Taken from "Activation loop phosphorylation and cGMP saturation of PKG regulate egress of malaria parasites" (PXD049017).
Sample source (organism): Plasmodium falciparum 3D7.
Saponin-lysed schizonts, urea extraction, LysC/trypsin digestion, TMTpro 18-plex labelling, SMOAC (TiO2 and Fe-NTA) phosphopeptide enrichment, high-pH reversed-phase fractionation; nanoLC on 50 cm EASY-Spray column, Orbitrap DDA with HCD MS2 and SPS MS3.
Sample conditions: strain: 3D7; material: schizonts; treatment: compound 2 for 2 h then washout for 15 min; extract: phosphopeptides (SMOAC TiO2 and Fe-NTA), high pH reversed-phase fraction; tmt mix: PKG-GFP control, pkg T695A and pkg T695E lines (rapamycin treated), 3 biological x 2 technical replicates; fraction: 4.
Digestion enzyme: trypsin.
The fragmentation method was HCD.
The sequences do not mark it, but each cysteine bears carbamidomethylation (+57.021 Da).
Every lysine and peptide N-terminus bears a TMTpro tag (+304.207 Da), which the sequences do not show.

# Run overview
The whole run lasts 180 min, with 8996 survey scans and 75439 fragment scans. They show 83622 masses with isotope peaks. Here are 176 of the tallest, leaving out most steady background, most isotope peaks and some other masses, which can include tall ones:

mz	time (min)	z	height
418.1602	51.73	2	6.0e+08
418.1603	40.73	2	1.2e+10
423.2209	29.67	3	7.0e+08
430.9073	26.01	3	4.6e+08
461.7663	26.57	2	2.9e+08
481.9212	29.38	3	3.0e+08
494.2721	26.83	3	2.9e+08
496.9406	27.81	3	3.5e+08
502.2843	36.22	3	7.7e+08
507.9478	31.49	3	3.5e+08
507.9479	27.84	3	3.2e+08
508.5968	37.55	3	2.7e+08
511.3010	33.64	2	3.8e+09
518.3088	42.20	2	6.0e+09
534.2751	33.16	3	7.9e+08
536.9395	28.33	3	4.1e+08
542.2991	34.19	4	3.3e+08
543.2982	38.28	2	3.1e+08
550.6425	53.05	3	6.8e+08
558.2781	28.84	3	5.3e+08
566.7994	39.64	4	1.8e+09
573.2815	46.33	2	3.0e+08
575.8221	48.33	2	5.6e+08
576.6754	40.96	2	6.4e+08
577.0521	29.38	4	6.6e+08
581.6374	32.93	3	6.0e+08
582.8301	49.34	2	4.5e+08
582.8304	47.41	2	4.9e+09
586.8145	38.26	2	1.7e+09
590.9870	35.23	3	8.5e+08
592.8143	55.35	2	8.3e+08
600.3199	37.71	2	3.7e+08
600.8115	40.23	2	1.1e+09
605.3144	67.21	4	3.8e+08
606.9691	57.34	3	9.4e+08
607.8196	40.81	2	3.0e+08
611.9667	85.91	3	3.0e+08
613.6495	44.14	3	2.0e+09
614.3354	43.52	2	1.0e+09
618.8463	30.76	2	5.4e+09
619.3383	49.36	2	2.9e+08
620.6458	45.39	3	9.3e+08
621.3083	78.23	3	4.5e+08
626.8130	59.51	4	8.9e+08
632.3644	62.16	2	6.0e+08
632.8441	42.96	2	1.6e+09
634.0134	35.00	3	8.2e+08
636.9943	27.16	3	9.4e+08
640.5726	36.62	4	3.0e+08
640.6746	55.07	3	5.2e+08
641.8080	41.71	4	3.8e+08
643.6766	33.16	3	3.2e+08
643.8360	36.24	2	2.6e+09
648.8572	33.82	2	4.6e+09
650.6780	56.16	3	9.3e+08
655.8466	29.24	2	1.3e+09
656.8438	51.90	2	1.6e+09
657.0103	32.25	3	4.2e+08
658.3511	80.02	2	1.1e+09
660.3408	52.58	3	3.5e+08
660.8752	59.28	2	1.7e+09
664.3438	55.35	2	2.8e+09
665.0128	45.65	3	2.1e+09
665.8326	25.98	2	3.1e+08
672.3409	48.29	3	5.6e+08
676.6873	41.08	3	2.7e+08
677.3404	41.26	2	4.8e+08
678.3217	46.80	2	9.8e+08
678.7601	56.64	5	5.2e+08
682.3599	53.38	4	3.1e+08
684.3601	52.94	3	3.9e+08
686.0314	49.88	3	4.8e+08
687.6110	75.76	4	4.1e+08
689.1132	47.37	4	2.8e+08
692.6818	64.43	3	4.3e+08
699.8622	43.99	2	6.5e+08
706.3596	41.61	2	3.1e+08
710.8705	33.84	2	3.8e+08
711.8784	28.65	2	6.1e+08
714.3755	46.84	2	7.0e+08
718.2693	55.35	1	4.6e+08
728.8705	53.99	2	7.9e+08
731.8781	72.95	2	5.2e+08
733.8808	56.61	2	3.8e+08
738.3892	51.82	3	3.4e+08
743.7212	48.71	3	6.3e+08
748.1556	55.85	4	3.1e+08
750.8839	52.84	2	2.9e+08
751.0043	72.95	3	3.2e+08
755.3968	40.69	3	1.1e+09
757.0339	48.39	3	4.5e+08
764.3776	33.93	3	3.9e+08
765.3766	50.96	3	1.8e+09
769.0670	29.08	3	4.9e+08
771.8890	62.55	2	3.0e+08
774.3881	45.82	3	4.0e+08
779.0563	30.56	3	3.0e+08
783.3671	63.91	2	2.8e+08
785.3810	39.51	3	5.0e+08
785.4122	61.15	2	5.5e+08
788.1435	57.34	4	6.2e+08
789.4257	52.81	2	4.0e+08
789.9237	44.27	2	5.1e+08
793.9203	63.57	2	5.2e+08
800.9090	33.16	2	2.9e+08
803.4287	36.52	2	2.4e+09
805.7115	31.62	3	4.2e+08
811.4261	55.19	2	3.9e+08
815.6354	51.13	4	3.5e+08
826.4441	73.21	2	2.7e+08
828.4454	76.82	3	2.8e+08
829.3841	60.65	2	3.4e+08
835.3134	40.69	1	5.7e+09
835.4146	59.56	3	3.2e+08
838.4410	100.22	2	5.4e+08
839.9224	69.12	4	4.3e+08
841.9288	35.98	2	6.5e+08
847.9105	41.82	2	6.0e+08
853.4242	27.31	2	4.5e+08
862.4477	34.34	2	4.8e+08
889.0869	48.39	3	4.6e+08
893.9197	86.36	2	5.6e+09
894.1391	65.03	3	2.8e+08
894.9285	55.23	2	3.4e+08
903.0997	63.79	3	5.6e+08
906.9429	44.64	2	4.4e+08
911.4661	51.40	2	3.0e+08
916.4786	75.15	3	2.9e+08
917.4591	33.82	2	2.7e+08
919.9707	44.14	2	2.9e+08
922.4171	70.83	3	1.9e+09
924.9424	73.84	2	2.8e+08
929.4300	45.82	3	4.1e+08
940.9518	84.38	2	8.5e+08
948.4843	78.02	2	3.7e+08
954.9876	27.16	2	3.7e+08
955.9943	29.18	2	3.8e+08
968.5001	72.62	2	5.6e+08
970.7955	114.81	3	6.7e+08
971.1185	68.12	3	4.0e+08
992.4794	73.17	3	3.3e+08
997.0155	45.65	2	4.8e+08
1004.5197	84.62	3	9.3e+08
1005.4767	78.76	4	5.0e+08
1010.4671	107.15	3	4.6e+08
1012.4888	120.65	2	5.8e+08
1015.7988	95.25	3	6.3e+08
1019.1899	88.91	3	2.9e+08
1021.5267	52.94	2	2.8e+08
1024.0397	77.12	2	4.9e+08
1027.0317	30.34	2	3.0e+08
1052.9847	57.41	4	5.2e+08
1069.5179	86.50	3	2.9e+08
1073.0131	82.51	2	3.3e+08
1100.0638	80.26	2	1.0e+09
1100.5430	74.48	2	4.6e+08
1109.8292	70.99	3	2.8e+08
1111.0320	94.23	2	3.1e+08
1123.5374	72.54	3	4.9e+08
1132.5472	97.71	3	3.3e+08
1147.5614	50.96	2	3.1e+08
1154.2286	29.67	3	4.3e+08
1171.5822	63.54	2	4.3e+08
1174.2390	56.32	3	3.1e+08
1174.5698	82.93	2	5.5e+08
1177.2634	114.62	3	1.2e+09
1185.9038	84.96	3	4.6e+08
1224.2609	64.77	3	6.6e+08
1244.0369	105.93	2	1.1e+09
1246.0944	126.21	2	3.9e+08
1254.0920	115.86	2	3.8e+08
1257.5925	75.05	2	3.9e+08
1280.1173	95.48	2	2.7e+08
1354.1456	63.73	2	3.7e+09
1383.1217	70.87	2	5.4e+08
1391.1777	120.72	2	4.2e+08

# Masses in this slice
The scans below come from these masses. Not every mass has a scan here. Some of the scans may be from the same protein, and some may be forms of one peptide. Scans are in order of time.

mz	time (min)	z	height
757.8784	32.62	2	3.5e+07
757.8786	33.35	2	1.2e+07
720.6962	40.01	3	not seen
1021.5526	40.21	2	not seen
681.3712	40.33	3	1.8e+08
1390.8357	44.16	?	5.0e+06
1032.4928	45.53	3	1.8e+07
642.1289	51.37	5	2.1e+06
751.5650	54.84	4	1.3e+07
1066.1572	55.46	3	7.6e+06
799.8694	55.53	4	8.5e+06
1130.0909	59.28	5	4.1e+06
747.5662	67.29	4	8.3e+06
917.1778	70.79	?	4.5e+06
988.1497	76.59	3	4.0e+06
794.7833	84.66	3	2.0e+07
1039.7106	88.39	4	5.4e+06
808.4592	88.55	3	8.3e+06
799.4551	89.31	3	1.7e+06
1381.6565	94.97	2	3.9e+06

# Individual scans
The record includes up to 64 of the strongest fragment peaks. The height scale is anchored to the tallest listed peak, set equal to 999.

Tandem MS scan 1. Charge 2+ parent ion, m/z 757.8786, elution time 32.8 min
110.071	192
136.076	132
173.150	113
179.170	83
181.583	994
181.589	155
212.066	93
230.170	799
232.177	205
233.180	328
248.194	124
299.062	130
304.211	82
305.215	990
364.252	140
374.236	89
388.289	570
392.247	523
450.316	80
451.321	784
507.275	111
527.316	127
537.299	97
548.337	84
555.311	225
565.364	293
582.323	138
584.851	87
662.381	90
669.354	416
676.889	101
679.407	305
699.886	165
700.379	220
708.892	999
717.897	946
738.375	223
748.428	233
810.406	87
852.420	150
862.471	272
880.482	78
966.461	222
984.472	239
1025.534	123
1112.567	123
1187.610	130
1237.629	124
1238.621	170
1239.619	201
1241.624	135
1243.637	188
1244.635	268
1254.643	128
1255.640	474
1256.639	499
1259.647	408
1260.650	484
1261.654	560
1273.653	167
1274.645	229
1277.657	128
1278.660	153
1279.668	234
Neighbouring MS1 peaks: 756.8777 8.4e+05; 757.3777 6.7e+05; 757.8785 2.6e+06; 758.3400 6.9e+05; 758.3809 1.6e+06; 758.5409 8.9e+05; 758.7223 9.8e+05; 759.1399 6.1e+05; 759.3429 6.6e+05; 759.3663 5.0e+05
Fragment assignments: 451.321 = y1 +K; 565.364 = y2 +N; 679.407 = y3 +N; 392.247 = b1 +S; 555.311 = b2 +Y; 669.354 = b3 +N; 548.337 = y2-NH3; 662.381 = y3-NH3; 748.428 = y4-H3PO4; 862.471 = y5-H3PO4; 1025.534 = y6-H3PO4; 537.299 = b2-H2O; 738.375 = b4-H3PO4; 852.420 = b5-H3PO4; 966.461 = b6-H3PO4; 364.252 = a1; 527.316 = a2; 708.892 = parent-H3PO4 2+; 136.076 = Y immonium; 305.215 = intact tag
Sequence: SYNS(ph)NNK
Match confidence: near certain
Protein: Heat shock protein 86 family protein (PF3D7_0708500, Q8IC04)

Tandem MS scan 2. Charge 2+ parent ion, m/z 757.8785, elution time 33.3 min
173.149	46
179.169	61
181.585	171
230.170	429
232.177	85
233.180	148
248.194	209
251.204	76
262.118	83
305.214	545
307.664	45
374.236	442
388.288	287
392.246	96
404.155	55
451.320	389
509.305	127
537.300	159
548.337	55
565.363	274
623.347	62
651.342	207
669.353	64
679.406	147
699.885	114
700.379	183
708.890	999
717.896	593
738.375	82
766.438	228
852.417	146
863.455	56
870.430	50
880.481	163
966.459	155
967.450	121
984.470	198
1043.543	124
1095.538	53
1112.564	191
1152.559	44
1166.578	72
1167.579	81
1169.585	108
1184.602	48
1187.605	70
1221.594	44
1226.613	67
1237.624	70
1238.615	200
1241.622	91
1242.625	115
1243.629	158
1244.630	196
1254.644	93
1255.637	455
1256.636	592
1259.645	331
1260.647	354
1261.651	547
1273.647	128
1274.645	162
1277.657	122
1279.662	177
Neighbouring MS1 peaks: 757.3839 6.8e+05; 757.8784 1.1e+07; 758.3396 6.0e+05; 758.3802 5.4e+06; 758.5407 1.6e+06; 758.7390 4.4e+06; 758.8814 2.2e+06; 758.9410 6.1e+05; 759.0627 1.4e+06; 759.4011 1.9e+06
The same precursor as scan 1 and at about the same time. A modification may sit on another residue here, which would move the fragments between the two sites. Shared peaks include that scan's y1, y2 and y3.
Fragment assignments: 451.320 = y1 +K; 565.363 = y2 +N; 679.406 = y3 +N; 766.438 = y4 +S; 880.481 = y5 +N; 1043.543 = y6 +Y; 548.337 = y2-NH3; 863.455 = y5-NH3; 537.300 = b2-H3PO4; 651.342 = b3-H3PO4; 738.375 = b4-H3PO4; 852.417 = b5-H3PO4; 966.459 = b6-H3PO4; 708.890 = parent-H3PO4 2+; 305.214 = intact tag
Sequence: S(ph)YNSNNK
Match confidence: near certain
Protein: Heat shock protein 86 family protein (PF3D7_0708500, Q8IC04)

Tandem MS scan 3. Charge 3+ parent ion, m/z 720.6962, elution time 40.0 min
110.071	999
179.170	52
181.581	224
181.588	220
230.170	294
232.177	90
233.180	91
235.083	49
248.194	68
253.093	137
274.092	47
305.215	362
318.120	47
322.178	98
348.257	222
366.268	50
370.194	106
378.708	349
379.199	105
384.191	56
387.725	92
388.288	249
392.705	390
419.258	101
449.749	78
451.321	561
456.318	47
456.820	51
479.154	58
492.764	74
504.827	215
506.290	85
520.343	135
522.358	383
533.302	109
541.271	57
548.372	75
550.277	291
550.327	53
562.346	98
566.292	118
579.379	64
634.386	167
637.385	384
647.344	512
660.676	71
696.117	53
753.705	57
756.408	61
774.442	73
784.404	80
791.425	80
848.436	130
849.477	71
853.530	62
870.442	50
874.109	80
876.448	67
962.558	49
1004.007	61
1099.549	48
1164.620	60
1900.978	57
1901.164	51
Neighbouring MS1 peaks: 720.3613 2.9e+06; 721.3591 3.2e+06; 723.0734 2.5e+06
Fragment assignments: 451.321 = y1 +K; 419.258 = b1 +N; 533.302 = b2 +N; 647.344 = b3 +N; 784.404 = b4 +H; 392.705 = b4 2+; 492.764 = b6 2+ +LS; 1099.549 = b7 +D; 550.277 = b7 2+; 520.343 = y2-H3PO4; 634.386 = y3-H3PO4; 849.477 = y5-H3PO4; 962.558 = y6-H3PO4; 1164.620 = y8-H3PO4; 384.191 = b4-NH3 2+; 541.271 = b7-H2O 2+; 756.408 = a4; 110.071 = H immonium; 305.215 = intact tag
Sequence: NNNHLSDISQNS(ph)K picked at isotope +1
Match confidence: very likely
Protein: Heat shock protein 86 family protein (PF3D7_0708500, Q8IC04)

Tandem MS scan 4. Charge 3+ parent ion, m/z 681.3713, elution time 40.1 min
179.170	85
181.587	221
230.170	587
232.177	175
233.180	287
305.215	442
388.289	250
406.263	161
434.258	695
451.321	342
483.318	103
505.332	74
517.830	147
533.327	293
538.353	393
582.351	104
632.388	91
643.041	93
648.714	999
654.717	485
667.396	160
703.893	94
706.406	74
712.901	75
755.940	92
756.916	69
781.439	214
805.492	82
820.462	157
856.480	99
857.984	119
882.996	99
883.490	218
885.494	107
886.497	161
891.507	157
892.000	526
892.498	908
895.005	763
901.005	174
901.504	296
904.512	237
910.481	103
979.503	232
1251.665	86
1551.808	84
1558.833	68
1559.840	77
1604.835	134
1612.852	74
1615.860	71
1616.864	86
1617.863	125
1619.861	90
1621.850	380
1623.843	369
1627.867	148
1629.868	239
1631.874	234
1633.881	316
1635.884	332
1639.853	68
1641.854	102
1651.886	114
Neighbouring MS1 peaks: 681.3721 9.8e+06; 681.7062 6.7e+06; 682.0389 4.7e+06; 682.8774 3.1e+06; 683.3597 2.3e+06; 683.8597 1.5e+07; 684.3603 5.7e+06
Fragment assignments: 451.321 = y1 +K; 538.353 = y2 +S; 667.396 = y3 +E; 781.439 = y4 +N; 910.481 = y5 +E; 434.258 = b1 +E; 533.327 = b2 +V; 483.318 = b3 2+ +K; 979.503 = y6-H3PO4; 706.406 = y7-H3PO4 2+; 755.940 = y8-H3PO4 2+; 517.830 = b4-H3PO4 2+; 582.351 = b5-H3PO4 2+; 703.893 = b7-H3PO4 2+; 406.263 = a1; 505.332 = a2; 648.714 = parent-H3PO4 3+; 305.215 = intact tag
Sequence: EVKS(ph)ENESK
Match confidence: near certain
Protein: Heat shock protein 86 family protein (PF3D7_0708500, Q8IC04)

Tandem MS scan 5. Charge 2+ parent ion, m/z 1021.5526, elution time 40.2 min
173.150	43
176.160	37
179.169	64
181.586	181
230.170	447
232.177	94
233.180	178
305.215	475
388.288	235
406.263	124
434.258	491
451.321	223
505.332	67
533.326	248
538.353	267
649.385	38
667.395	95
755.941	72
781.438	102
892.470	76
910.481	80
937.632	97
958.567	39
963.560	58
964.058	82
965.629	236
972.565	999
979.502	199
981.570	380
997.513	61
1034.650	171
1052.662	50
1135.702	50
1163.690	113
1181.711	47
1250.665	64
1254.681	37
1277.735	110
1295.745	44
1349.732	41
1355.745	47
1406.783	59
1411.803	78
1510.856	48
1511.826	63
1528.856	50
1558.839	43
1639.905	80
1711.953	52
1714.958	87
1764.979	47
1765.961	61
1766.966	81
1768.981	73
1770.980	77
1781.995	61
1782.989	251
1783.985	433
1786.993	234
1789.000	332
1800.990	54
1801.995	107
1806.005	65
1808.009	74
The same neutral mass as scan 4, at another charge and at about the same time. Recurring here: scan 4's b1, b2, y1, y2, y3, y4 and y5.
Fragment assignments: 451.321 = y1 +K; 538.353 = y2 +S; 667.395 = y3 +E; 781.438 = y4 +N; 910.481 = y5 +E; 434.258 = b1 +E; 533.326 = b2 +V; 965.629 = b3 +K; 649.385 = y3-H2O; 892.470 = y5-H2O; 979.502 = y6-H3PO4; 1411.803 = y7-H3PO4; 755.941 = y8-H3PO4 2+; 1034.650 = b4-H3PO4; 1163.690 = b5-H3PO4; 1277.735 = b6-H3PO4; 1406.783 = b7-H3PO4; 406.263 = a1; 505.332 = a2; 937.632 = a3; 972.565 = parent-H3PO4 2+; 305.215 = intact tag
Sequence: EVKS(ph)ENESK
Match confidence: near certain
Protein: Heat shock protein 86 family protein (PF3D7_0708500, Q8IC04)

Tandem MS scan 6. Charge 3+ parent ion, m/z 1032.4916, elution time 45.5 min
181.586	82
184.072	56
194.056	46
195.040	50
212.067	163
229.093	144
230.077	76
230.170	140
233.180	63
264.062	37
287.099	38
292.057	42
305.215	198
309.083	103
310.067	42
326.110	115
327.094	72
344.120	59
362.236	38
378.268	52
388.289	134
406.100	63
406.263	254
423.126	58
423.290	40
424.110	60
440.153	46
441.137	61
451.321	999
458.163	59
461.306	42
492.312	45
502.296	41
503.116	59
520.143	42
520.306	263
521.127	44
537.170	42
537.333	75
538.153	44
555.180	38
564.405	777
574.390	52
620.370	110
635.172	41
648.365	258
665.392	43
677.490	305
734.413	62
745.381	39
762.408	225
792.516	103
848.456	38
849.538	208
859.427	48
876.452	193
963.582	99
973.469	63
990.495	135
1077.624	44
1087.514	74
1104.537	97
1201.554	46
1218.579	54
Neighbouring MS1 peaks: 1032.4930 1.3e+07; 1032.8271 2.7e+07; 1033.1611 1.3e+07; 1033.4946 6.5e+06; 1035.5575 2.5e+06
Fragment assignments: 451.321 = y1 +K; 564.405 = y2 +L; 677.490 = y3 +I; 792.516 = y4 +D; 849.538 = y5 +G; 963.582 = y6 +N; 1077.624 = y7 +N; 406.263 = b1 +T; 520.306 = b2 +N; 648.365 = b3 +Q; 762.408 = b4 +N; 876.452 = b5 +N; 990.495 = b6 +N; 1104.537 = b7 +N; 1218.579 = b8 +N; 502.296 = b2-H2O; 745.381 = b4-NH3; 859.427 = b5-NH3; 973.469 = b6-NH3; 1087.514 = b7-NH3; 1201.554 = b8-NH3; 378.268 = a1; 492.312 = a2; 620.370 = a3; 734.413 = a4; 848.456 = a5; 229.093 = int. NN; 230.077 = int. ND; 287.099 = int. NGD; 344.120 = int. NND; 458.163 = int. NNND; 305.215 = intact tag
Sequence: TNQNNNNNNDNNNDNNNGDILK
Match confidence: near certain
Protein: Kelch domain-containing protein, putative (PF3D7_1125700, Q8IIA7)

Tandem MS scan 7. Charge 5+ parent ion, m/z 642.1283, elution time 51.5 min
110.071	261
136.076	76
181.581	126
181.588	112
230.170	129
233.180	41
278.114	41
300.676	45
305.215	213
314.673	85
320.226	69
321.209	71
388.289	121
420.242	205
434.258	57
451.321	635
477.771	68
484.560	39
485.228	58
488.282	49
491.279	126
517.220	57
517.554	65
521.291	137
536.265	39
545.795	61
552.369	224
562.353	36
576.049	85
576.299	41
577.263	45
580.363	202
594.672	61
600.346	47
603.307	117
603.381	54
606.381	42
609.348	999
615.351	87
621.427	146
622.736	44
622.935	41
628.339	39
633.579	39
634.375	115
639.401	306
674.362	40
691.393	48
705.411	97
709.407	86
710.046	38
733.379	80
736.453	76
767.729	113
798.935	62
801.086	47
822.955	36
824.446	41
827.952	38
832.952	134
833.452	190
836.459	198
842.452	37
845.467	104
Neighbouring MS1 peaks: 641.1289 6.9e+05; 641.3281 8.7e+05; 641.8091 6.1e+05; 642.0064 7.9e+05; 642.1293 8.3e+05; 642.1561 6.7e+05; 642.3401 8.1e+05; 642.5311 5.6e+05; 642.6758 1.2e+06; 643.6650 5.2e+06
Fragment assignments: 451.321 = y1 +K; 580.363 = y2 +E; 709.407 = y3 +E; 733.379 = y9 2+; 434.258 = b1 +E; 521.291 = b2 +S; 634.375 = b3 +L; 705.411 = b4 +A; 562.353 = y2-H2O; 691.393 = y3-H2O; 845.467 = b6-H3PO4; 606.381 = a3; 110.071 = H immonium; 305.215 = intact tag
Sequence: ESLAAS(ph)HKNDEREENVEEK
Match confidence: near certain
Protein: Heat shock protein 86 family protein (PF3D7_0708500, Q8IC04)

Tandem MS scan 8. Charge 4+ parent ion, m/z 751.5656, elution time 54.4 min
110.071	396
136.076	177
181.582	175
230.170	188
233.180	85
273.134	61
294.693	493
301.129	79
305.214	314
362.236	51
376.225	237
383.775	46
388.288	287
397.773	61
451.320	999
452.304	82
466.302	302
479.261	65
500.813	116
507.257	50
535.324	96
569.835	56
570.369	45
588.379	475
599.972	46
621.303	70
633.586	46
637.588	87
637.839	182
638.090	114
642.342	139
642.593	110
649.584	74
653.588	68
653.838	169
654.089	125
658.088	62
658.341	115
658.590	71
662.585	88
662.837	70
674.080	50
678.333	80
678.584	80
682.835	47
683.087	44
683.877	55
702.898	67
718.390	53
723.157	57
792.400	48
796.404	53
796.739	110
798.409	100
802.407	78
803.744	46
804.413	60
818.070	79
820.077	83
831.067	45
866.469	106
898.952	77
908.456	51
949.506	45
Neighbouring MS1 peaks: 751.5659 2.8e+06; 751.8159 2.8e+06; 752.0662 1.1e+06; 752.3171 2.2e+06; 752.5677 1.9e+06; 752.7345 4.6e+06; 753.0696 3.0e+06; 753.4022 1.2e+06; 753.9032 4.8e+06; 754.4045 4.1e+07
Fragment assignments: 451.320 = y1 +K; 588.379 = y2 +H; 294.693 = y2 2+; 376.225 = y3 2+ +Y; 866.469 = y4 +D; 507.257 = y5 2+ +M(ox); 362.236 = b1 +G; 397.773 = b2 2+ +K; 466.302 = b3 2+ +H; 570.369 = y2-H2O; 949.506 = y5-CH4SO; 500.813 = b4-H3PO4 2+; 273.134 = int. YH-CO; 301.129 = int. YH; 110.071 = H immonium; 136.076 = Y immonium; 305.214 = intact tag
Sequence: GKHS(ph)S(ph)S(ph)NNS(ph)YM(ox)DYHK
Match confidence: toss-up
Competing matches: GKHS(ph)S(ph)S(ph)NNSY(ph)M(ox)DYHK [long shot]; GKHS(ph)SS(ph)NNS(ph)Y(ph)M(ox)DYHK [long shot]; GKHS(ph)S(ph)SNNS(ph)Y(ph)M(ox)DYHK [long shot]
Protein: Heat shock protein 86 family protein (PF3D7_0708500, Q8IC04)

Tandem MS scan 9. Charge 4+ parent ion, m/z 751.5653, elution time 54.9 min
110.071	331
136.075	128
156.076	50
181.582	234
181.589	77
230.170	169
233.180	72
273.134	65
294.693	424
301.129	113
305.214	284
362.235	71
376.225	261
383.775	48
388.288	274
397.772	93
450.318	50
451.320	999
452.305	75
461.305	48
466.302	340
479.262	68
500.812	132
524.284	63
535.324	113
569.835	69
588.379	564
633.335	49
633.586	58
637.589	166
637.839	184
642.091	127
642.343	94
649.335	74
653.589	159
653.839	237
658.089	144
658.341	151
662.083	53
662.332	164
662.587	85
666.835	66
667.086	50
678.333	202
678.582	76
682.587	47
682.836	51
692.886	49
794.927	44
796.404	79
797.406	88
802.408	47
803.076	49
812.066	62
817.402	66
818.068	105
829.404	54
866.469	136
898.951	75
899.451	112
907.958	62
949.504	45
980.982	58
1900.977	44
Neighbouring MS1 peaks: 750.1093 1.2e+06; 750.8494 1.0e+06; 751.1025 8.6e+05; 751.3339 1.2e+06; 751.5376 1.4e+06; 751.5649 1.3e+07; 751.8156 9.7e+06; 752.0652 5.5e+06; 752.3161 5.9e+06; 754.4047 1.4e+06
Fragment assignments: 451.320 = y1 +K; 588.379 = y2 +H; 294.693 = y2 2+; 376.225 = y3 2+ +Y; 866.469 = y4 +D; 362.235 = b1 +G; 397.772 = b2 2+ +K; 466.302 = b3 2+ +H; 949.504 = y5-CH4SO; 500.812 = b4-H3PO4 2+; 273.134 = int. YH-CO; 301.129 = int. YH; 110.071 = H immonium; 136.075 = Y immonium; 305.214 = intact tag
Sequence: GKHS(ph)S(ph)S(ph)NNS(ph)YM(ox)DYHK
Match confidence: toss-up
Competing matches: GKHS(ph)SS(ph)NNS(ph)Y(ph)M(ox)DYHK [long shot]; GKHS(ph)S(ph)S(ph)NNSY(ph)M(ox)DYHK [long shot]; GKHS(ph)S(ph)SNNS(ph)Y(ph)M(ox)DYHK [long shot]
Protein: Heat shock protein 86 family protein (PF3D7_0708500, Q8IC04)

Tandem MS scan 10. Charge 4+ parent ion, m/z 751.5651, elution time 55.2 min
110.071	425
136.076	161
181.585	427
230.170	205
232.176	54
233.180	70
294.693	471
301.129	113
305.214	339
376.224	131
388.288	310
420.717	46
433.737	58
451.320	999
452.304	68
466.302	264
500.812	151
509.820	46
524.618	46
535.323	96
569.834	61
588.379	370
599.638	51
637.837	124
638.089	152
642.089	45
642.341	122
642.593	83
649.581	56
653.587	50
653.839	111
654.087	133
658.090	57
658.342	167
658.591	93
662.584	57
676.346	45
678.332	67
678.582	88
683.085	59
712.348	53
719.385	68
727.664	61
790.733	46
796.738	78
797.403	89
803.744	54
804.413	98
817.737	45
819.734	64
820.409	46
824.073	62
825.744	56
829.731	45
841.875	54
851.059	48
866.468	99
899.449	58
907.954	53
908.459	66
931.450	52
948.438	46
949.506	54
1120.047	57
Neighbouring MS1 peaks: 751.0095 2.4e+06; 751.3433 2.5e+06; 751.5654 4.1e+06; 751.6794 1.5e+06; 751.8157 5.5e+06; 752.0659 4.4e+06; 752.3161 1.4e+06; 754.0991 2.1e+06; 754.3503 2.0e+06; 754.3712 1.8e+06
Fragment assignments: 451.320 = y1 +K; 588.379 = y2 +H; 294.693 = y2 2+; 376.224 = y3 2+ +Y; 866.468 = y4 +D; 433.737 = y4 2+; 466.302 = b3 2+ +GKH; 949.506 = y5-CH4SO; 500.812 = b4-H3PO4 2+; 110.071 = H immonium; 136.076 = Y immonium; 305.214 = intact tag
Sequence: GKHS(ph)S(ph)S(ph)NNS(ph)YM(ox)DYHK
Match confidence: long shot
Competing matches: GKHS(ph)SS(ph)NNS(ph)Y(ph)M(ox)DYHK [long shot]; GKHS(ph)S(ph)S(ph)NNSY(ph)M(ox)DYHK [long shot]; GKHS(ph)S(ph)SNNS(ph)Y(ph)M(ox)DYHK [long shot]
Protein: Heat shock protein 86 family protein (PF3D7_0708500, Q8IC04), if the peptide is right

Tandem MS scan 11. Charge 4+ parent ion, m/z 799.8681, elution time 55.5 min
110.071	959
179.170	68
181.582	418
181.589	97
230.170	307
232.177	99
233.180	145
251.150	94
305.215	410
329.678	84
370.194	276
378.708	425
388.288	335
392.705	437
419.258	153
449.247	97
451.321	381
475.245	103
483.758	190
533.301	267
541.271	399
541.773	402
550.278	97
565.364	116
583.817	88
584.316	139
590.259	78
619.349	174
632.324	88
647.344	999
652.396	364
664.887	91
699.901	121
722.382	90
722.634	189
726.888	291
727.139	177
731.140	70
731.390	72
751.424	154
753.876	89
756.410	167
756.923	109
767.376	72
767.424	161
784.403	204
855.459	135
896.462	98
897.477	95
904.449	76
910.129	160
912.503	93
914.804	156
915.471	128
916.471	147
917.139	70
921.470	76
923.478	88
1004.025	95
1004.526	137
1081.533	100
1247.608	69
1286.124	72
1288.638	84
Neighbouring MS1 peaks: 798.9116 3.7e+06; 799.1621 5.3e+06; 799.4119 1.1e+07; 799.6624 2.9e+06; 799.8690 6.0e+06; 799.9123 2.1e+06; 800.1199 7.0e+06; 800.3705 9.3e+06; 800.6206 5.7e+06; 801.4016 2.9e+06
Fragment assignments: 451.321 = y1 +K; 565.364 = y2 +N; 652.396 = y3 +S; 767.424 = y4 +D; 896.462 = y5 +E; 664.887 = y6 2+ +K; 419.258 = b1 +N; 533.301 = b2 +N; 647.344 = b3 +N; 784.403 = b4 +H; 392.705 = b4 2+; 449.247 = b5 2+ +L; 590.259 = b7 2+ +S(ph)D; 767.376 = b4-NH3; 483.758 = b6-H3PO4 2+; 1081.533 = b7-H3PO4; 541.271 = b7-H3PO4 2+; 619.349 = a3; 756.410 = a4; 251.150 = int. HL; 110.071 = H immonium; 305.215 = intact tag; 541.773 = b7-H3PO4 2+ iso1
Sequence: NNNHLS(ph)DIS(ph)QNS(ph)KEDSNK
Match confidence: near certain
Protein: Heat shock protein 86 family protein (PF3D7_0708500, Q8IC04)

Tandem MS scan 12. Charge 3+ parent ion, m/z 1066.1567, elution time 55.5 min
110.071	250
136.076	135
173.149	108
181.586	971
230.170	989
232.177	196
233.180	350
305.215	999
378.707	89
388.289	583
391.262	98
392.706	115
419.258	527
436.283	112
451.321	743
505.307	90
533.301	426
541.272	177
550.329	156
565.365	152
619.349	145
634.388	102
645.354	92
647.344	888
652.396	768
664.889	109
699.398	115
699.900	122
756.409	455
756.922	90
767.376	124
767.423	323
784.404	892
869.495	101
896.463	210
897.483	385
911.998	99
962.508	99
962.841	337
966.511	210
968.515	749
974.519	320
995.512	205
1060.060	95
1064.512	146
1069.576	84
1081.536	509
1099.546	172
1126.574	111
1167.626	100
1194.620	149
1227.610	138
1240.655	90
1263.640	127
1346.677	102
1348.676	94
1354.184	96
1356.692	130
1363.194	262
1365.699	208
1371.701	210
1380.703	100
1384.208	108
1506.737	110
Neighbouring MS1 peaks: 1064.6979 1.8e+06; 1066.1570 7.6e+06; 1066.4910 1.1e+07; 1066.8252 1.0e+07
The same neutral mass as scan 11, in a different charge state and at about the same time. Recurring here: scan 11's b4, b4 2+, y1, y2, y3, y4, y5 and y6 2+.
Fragment assignments: 451.321 = y1 +K; 565.365 = y2 +N; 652.396 = y3 +S; 767.423 = y4 +D; 896.463 = y5 +E; 664.889 = y6 2+ +K; 419.258 = b1 +N; 533.301 = b2 +N; 647.344 = b3 +N; 784.404 = b4 +H; 392.706 = b4 2+; 897.483 = b5 +L; 634.388 = y3-H2O; 699.398 = y7-H3PO4 2+; 767.376 = b4-NH3; 966.511 = b6-H3PO4; 1081.536 = b7-H3PO4; 541.272 = b7-H3PO4 2+; 1194.620 = b8-H3PO4; 391.262 = a1; 505.307 = a2; 619.349 = a3; 756.409 = a4; 869.495 = a5; 110.071 = H immonium; 305.215 = intact tag; 699.900 = y7-H3PO4 2+ iso1
Sequence: NNNHLS(ph)DIS(ph)QNS(ph)KEDSNK
Match confidence: very likely
Protein: Heat shock protein 86 family protein (PF3D7_0708500, Q8IC04)

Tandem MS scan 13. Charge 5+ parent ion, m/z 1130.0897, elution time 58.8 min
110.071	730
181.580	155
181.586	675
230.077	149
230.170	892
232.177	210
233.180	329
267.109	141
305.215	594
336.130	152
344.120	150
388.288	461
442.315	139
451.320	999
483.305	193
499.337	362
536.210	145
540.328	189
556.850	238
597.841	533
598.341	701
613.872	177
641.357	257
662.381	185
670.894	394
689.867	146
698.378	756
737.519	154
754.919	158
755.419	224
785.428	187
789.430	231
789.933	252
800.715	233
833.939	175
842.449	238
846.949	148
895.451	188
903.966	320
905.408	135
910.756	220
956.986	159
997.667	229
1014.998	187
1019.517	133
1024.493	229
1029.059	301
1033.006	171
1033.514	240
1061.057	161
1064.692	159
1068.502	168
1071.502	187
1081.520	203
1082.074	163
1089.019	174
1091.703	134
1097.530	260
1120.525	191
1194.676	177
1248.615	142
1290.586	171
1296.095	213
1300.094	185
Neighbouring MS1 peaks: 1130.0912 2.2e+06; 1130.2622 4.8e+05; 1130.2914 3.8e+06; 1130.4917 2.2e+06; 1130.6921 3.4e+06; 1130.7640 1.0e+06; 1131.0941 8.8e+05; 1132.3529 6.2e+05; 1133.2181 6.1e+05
Fragment assignments: 451.320 = y1 +K; 442.315 = y2 2+ +K; 997.667 = y3 +N; 499.337 = y3 2+; 556.850 = y4 2+ +D; 613.872 = y5 2+ +N; 670.894 = y6 2+ +N; 785.428 = y8 2+ +ND; 842.449 = y9 2+ +N; 956.986 = y11 2+ +ND; 737.519 = b1 +K; 483.305 = b3 2+ +NN; 540.328 = b4 2+ +N; 1194.676 = b5 +D; 597.841 = b5 2+; 641.357 = b6 2+ +S; 698.378 = b7 2+ +N; 754.919 = b8 2+ +L; 662.381 = y6-NH3 2+; 833.939 = y9-NH3 2+; 689.867 = b7-NH3 2+; 789.430 = b9-H3PO4 2+; 903.966 = b11-H3PO4 2+; 1033.006 = b13-H3PO4 2+; 1097.530 = b14-H3PO4 2+; 230.077 = int. ND; 267.109 = int. EH; 344.120 = int. NND; 110.071 = H immonium; 305.215 = intact tag; 598.341 = b5 2+ iso1; 755.419 = b8 2+ iso1; 789.933 = b9-H3PO4 2+ iso1; 1033.514 = b13-H3PO4 2+ iso1
Sequence: KNNNDSNLS(ph)NDEEEHS(ph)VDDEGS(ph)INNDNDNNDNNDNKK
Match confidence: near certain
Protein: 60S ribosomal protein L7ae/L30e, putative (PF3D7_0419800, Q8I1P0)

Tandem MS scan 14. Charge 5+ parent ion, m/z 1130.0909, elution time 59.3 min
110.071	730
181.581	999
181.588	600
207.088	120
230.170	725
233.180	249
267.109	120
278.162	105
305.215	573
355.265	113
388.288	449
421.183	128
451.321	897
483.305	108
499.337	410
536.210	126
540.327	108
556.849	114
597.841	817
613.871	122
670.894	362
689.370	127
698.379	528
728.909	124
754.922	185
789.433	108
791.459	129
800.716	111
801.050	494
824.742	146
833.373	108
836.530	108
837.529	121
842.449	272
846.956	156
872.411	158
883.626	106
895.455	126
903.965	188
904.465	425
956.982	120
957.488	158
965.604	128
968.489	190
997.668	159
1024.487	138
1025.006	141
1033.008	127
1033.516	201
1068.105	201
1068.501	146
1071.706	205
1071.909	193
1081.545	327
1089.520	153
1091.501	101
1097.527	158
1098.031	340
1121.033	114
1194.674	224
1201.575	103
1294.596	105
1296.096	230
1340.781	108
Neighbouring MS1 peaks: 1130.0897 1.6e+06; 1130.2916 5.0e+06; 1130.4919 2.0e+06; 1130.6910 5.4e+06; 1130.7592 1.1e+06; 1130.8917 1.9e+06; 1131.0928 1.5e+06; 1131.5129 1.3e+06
The same precursor as scan 13. Shared peaks include scan 13's y1, y3, y3 2+, y4 2+, y5 2+, y6 2+, y9 2+ and y11 2+.
Fragment assignments: 451.321 = y1 +K; 883.626 = y2 +K; 997.668 = y3 +N; 499.337 = y3 2+; 556.849 = y4 2+ +D; 613.871 = y5 2+ +N; 1340.781 = y6 +N; 670.894 = y6 2+; 842.449 = y9 2+ +NND; 956.982 = y11 2+ +ND; 965.604 = b3 +KNN; 483.305 = b3 2+; 540.327 = b4 2+ +N; 1194.674 = b5 +D; 597.841 = b5 2+; 698.379 = b7 2+ +SN; 754.922 = b8 2+ +L; 689.370 = b7-H2O 2+; 789.433 = b9-H3PO4 2+; 903.965 = b11-H3PO4 2+; 968.489 = b12-H3PO4 2+; 1033.008 = b13-H3PO4 2+; 1097.527 = b14-H3PO4 2+; 267.109 = int. EH; 110.071 = H immonium; 305.215 = intact tag; 957.488 = y11 2+ iso1; 1033.516 = b13-H3PO4 2+ iso1; 1098.031 = b14-H3PO4 2+ iso1
Sequence: KNNNDSNLS(ph)NDEEEHS(ph)VDDEGS(ph)INNDNDNNDNNDNKK
Match confidence: very likely
Competing matches: KNNNDS(ph)NLSNDEEEHS(ph)VDDEGS(ph)INNDNDNNDNNDNKK [long shot]
Protein: 60S ribosomal protein L7ae/L30e, putative (PF3D7_0419800, Q8I1P0)

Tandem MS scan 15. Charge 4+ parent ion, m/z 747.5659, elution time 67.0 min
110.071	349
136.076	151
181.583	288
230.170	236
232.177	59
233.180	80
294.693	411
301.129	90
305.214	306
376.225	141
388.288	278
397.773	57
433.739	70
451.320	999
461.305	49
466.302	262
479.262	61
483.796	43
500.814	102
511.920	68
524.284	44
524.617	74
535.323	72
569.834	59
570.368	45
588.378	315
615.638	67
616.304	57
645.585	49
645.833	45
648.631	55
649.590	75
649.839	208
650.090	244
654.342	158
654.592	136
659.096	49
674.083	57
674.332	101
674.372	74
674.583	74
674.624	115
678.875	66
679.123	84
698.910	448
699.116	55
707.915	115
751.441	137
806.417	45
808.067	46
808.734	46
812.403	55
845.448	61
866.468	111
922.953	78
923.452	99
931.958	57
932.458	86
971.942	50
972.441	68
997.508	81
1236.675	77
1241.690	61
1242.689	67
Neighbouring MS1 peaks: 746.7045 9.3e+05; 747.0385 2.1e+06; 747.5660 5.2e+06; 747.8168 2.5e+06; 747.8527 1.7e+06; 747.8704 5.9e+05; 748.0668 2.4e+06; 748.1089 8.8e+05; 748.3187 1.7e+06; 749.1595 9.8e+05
Fragment assignments: 451.320 = y1 +K; 588.378 = y2 +H; 294.693 = y2 2+; 751.441 = y3 +Y; 376.225 = y3 2+; 866.468 = y4 +D; 433.739 = y4 2+; 997.508 = y5 +M; 397.773 = b2 2+ +GK; 466.302 = b3 2+ +H; 570.368 = y2-H2O; 500.814 = b4-H3PO4 2+; 110.071 = H immonium; 136.076 = Y immonium; 305.214 = intact tag
Sequence: GKHS(ph)S(ph)S(ph)NNS(ph)YMDYHK
Match confidence: toss-up
Competing matches: GKHS(ph)S(ph)S(ph)NNSY(ph)MDYHK [long shot]; GKHS(ph)SS(ph)NNS(ph)Y(ph)MDYHK [long shot]; GKHS(ph)S(ph)SNNS(ph)Y(ph)MDYHK [long shot]
Protein: Heat shock protein 86 family protein (PF3D7_0708500, Q8IC04)

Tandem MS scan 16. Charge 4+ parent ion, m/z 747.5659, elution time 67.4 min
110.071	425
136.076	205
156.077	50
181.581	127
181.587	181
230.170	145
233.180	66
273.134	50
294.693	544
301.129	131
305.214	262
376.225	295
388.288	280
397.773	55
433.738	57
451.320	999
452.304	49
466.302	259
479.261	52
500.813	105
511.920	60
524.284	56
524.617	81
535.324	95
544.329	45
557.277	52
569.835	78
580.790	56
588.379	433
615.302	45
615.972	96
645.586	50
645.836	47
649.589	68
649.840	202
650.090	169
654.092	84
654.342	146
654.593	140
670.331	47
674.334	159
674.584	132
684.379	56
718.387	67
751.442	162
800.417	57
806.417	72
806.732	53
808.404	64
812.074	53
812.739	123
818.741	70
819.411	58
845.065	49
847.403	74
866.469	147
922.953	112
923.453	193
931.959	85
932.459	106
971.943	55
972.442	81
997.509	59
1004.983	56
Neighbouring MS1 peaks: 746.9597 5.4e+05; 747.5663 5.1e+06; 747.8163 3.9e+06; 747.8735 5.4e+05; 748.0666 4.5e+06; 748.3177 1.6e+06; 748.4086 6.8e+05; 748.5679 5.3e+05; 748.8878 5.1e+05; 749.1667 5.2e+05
Fragment assignments: 451.320 = y1 +K; 588.379 = y2 +H; 294.693 = y2 2+; 751.442 = y3 +Y; 376.225 = y3 2+; 866.469 = y4 +D; 433.738 = y4 2+; 997.509 = y5 +M; 580.790 = y6 2+ +Y; 397.773 = b2 2+ +GK; 466.302 = b3 2+ +H; 615.302 = y7-H3PO4 2+; 500.813 = b4-H3PO4 2+; 273.134 = int. YH-CO; 301.129 = int. YH; 110.071 = H immonium; 136.076 = Y immonium; 305.214 = intact tag
Sequence: GKHS(ph)S(ph)S(ph)NNS(ph)YMDYHK
Match confidence: likely
Competing matches: GKHS(ph)SS(ph)NNS(ph)Y(ph)MDYHK [long shot]
Protein: Heat shock protein 86 family protein (PF3D7_0708500, Q8IC04)

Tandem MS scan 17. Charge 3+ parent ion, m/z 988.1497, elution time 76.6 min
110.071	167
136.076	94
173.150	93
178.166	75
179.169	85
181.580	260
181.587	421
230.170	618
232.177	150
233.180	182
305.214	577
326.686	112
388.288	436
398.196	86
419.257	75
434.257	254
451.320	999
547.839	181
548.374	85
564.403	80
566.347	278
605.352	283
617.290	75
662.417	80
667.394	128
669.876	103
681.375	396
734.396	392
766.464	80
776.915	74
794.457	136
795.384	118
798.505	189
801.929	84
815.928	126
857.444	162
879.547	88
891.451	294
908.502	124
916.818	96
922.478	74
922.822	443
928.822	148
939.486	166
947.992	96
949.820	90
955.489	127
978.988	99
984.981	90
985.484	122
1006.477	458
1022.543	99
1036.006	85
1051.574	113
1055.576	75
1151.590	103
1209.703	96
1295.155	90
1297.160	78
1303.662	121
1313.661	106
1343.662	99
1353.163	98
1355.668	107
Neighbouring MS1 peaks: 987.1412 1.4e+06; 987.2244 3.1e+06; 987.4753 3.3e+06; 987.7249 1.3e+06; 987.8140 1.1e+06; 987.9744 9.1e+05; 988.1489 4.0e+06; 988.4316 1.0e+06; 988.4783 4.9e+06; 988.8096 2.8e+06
Fragment assignments: 451.320 = y1 +K; 566.347 = y2 +D; 681.375 = y3 +D; 794.457 = y4 +I; 908.502 = y5 +N; 1022.543 = y6 +N; 1151.590 = y7 +E; 434.257 = b1 +E; 547.839 = b4 2+ +KID; 1209.703 = b5 +D; 605.352 = b5 2+; 669.876 = b6 2+ +E; 734.396 = b7 2+ +E; 815.928 = b8 2+ +Y; 857.444 = b9-H3PO4 2+; 978.988 = b11-H3PO4 2+; 1036.006 = b12-H3PO4 2+; 955.489 = parent-H3PO4 3+; 136.076 = Y immonium; 305.214 = intact tag
Sequence: EKIDDEEYT(ph)ENNIDDK
Match confidence: near certain
Protein: Heat shock protein 86 family protein (PF3D7_0708500, Q8IC04)

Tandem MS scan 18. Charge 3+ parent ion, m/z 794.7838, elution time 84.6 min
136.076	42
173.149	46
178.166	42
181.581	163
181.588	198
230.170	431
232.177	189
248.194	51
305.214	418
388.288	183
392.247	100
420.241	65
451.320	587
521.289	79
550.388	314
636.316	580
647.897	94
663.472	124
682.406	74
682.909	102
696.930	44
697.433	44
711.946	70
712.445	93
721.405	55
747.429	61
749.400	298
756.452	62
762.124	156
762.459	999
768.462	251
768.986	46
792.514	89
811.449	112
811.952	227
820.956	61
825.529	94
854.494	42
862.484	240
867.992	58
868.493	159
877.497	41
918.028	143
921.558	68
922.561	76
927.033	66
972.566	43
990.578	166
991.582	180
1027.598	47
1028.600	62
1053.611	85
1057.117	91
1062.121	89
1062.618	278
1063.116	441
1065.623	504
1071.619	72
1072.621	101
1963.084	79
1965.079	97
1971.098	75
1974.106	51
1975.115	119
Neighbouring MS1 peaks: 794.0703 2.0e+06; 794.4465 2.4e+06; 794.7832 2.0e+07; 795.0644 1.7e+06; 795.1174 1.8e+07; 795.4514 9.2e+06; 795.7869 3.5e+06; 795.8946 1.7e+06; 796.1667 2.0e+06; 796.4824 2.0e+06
Fragment assignments: 451.320 = y1 +K; 550.388 = y2 +V; 663.472 = y3 +I; 792.514 = y4 +E; 921.558 = y5 +E; 392.247 = b1 +S; 521.289 = b2 +E; 636.316 = b3 +D; 749.400 = b4 +I; 862.484 = b5 +I; 647.897 = b6 2+ +K; 990.578 = y6-H3PO4; 711.946 = y7-H3PO4 2+; 682.406 = b7-H3PO4 2+; 811.449 = b9-H3PO4 2+; 867.992 = b10-H3PO4 2+; 721.405 = a4; 762.124 = parent-H3PO4 3+; 305.214 = intact tag; 682.909 = b7-H3PO4 2+ iso1; 712.445 = y7-H3PO4 2+ iso1; 922.561 = y5 iso1; 991.582 = y6-H3PO4 iso1
Sequence: SEDIIKS(ph)EEIVK
Match confidence: near certain
Protein: Kelch domain-containing protein, putative (PF3D7_1125700, Q8IIA7)

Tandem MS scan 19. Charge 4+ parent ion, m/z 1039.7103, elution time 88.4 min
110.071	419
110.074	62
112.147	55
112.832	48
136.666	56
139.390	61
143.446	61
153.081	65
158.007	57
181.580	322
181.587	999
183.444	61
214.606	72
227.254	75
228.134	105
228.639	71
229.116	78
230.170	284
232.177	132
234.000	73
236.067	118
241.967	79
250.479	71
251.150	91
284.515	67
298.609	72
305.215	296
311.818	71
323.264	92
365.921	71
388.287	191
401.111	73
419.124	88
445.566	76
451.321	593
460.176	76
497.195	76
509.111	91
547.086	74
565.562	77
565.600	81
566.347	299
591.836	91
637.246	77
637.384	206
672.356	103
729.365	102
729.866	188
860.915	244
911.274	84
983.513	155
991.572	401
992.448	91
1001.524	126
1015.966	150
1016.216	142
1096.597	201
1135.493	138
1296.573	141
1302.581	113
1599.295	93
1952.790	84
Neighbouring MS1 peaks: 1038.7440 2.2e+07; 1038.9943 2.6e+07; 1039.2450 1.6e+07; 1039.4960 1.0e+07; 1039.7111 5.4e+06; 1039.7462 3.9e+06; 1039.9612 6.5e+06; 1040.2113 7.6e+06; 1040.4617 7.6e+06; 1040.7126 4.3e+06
Fragment assignments: none made
Sequence: no peptide assigned

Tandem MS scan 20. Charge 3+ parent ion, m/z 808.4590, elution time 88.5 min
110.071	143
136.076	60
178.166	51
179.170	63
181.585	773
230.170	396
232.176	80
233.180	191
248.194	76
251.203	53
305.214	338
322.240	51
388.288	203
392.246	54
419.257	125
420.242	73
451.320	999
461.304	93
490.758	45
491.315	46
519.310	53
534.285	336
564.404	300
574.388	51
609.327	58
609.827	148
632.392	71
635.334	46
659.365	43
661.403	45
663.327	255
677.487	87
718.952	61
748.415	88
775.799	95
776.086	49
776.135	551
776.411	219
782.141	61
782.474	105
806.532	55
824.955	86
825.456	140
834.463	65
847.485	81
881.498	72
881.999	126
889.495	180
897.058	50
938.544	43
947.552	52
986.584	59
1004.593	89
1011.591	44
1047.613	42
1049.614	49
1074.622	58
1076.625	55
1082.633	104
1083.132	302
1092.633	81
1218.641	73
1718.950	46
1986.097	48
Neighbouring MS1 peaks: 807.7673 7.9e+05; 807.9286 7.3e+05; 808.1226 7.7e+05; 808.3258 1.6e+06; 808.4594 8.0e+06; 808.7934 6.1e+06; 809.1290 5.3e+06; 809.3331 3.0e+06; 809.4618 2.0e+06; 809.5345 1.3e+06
Fragment assignments: 451.320 = y1 +K; 564.404 = y2 +I; 677.487 = y3 +I; 806.532 = y4 +E; 419.257 = b1 +N; 534.285 = b2 +D; 663.327 = b3 +E; 776.411 = b4 +I; 889.495 = b5 +I; 661.403 = b6 2+ +K; 1004.593 = y6-H3PO4; 718.952 = y7-H3PO4 2+; 824.955 = b9-H3PO4 2+; 881.498 = b10-H3PO4 2+; 635.334 = a3; 748.415 = a4; 775.799 = parent-H3PO4 3+; 305.214 = intact tag; 825.456 = b9-H3PO4 2+ iso1; 881.999 = b10-H3PO4 2+ iso1
Sequence: NDEIIKS(ph)EEIIK
Match confidence: near certain
Protein: Kelch domain-containing protein, putative (PF3D7_1125700, Q8IIA7)

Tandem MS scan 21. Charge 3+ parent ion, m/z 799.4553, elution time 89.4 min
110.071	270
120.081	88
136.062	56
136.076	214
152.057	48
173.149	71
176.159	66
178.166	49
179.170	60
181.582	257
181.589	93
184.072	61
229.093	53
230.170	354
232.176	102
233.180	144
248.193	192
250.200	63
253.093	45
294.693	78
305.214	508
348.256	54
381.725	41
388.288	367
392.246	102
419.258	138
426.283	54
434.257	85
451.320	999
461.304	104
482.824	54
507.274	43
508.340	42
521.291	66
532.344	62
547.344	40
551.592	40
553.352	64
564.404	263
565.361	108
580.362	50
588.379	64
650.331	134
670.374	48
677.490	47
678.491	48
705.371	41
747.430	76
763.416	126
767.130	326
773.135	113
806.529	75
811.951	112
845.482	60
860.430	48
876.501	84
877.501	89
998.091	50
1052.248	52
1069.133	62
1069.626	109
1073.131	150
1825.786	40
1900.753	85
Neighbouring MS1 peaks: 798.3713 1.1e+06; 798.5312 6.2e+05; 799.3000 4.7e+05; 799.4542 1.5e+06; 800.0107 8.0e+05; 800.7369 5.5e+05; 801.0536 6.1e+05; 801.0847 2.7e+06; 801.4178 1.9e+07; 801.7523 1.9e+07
Fragment assignments: 451.320 = y1 +K; 564.404 = y2 +I; 677.490 = y3 +I; 806.529 = y4 +E; 392.246 = b1 +S; 521.291 = b2 +E; 650.331 = b3 +E; 763.416 = b4 +I; 876.501 = b5 +I; 860.430 = b9 2+; 305.214 = intact tag; 877.501 = b5 iso1
Sequence: SEEIIKS(ph)DEIIK
Match confidence: near certain
Protein: Kelch domain-containing protein, putative (PF3D7_1125700, Q8IIA7)

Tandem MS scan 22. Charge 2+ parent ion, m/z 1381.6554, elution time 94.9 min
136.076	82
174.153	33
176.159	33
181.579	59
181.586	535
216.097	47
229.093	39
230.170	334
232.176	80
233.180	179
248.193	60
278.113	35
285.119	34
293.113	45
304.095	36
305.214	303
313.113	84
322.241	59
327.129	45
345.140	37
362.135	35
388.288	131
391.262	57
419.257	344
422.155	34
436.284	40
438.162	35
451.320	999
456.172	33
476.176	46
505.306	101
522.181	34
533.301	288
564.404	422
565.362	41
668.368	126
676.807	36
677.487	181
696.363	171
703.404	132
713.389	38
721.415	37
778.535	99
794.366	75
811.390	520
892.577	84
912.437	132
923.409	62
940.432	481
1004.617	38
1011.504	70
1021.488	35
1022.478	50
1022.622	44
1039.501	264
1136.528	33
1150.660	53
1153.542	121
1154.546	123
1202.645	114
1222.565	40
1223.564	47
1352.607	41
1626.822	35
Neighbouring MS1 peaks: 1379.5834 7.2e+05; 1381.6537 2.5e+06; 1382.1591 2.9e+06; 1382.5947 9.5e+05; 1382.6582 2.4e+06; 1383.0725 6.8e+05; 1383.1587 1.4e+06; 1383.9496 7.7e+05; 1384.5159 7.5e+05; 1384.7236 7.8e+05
Fragment assignments: 451.320 = y1 +K; 564.404 = y2 +I; 677.487 = y3 +L; 778.535 = y4 +T; 892.577 = y5 +N; 1150.660 = y7 +EE; 419.257 = b1 +N; 533.301 = b2 +N; 696.363 = b3 +Y; 811.390 = b4 +D; 940.432 = b5 +E; 1039.501 = b6 +V; 1153.542 = b7 +N; 794.366 = b4-NH3; 923.409 = b5-NH3; 1021.488 = b6-H2O; 1022.478 = b6-NH3; 1222.565 = b8-H2O; 391.262 = a1; 505.306 = a2; 668.368 = a3; 912.437 = a5; 1011.504 = a6; 216.097 = int. NT; 278.113 = int. NY; 327.129 = int. ENT-H2O; 345.140 = int. ENT; 522.181 = int. NYDE; 136.076 = Y immonium; 305.214 = intact tag; 1154.546 = b7 iso1; 1223.564 = b8-H2O iso1
Sequence: NNYDEVNSEY(ph)EENTLIK
Match confidence: likely
Competing matches: NNYDEVNS(ph)EYEENTLIK [long shot]
Protein: CCR4 domain-containing protein 2, putative (PF3D7_1363500, A0A5K1K929)

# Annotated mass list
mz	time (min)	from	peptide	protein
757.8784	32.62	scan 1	SYNS(ph)NNK	Heat shock protein 86 family protein (Q8IC04)
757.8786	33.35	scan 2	S(ph)YNSNNK	Heat shock protein 86 family protein (Q8IC04)
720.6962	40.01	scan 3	NNNHLSDISQNS(ph)K picked at isotope +1	Heat shock protein 86 family protein (Q8IC04)
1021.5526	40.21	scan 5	EVKS(ph)ENESK	Heat shock protein 86 family protein (Q8IC04)
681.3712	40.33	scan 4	EVKS(ph)ENESK	Heat shock protein 86 family protein (Q8IC04)
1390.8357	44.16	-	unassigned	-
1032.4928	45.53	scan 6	TNQNNNNNNDNNNDNNNGDILK	Kelch domain-containing protein, putative (Q8IIA7)
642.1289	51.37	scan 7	ESLAAS(ph)HKNDEREENVEEK	Heat shock protein 86 family protein (Q8IC04)
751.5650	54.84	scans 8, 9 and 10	GKHS(ph)S(ph)S(ph)NNS(ph)YM(ox)DYHK (site uncertain)	Heat shock protein 86 family protein (Q8IC04)
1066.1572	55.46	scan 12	NNNHLS(ph)DIS(ph)QNS(ph)KEDSNK	Heat shock protein 86 family protein (Q8IC04)
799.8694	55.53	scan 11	NNNHLS(ph)DIS(ph)QNS(ph)KEDSNK	Heat shock protein 86 family protein (Q8IC04)
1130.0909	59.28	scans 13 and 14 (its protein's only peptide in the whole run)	KNNNDSNLS(ph)NDEEEHS(ph)VDDEGS(ph)INNDNDNNDNNDNKK	60S ribosomal protein L7ae/L30e, putative (Q8I1P0) (rests on one peptide)
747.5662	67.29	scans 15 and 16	GKHS(ph)S(ph)S(ph)NNS(ph)YMDYHK (site uncertain)	Heat shock protein 86 family protein (Q8IC04)
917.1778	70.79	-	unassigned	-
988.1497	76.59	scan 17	EKIDDEEYT(ph)ENNIDDK	Heat shock protein 86 family protein (Q8IC04)
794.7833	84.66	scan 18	SEDIIKS(ph)EEIVK	Kelch domain-containing protein, putative (Q8IIA7)
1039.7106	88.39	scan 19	unassigned	-
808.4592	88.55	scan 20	NDEIIKS(ph)EEIIK	Kelch domain-containing protein, putative (Q8IIA7)
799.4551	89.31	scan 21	SEEIIKS(ph)DEIIK	Kelch domain-containing protein, putative (Q8IIA7)
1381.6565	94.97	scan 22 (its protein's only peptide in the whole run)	NNYDEVNSEY(ph)EENTLIK (site uncertain)	CCR4 domain-containing protein 2, putative (A0A5K1K929) (rests on one peptide)

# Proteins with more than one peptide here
- Scans 1, 2, 3, 4, 5, 7, 8, 9, 11, 12, 15, 16 and 17: 7 peptides of Heat shock protein 86 family protein (PF3D7_0708500, Q8IC04). These scans cover residues 28-46, 203-217, 285-291, 452-460, 711-728 and 745-760 of its 912 residues. Scan 10 may belong here too.
- Scans 6, 18, 20 and 21: 4 peptides of Kelch domain-containing protein, putative (PF3D7_1125700, Q8IIA7). These scans cover residues 508-541 and 608-625 of its 669 residues.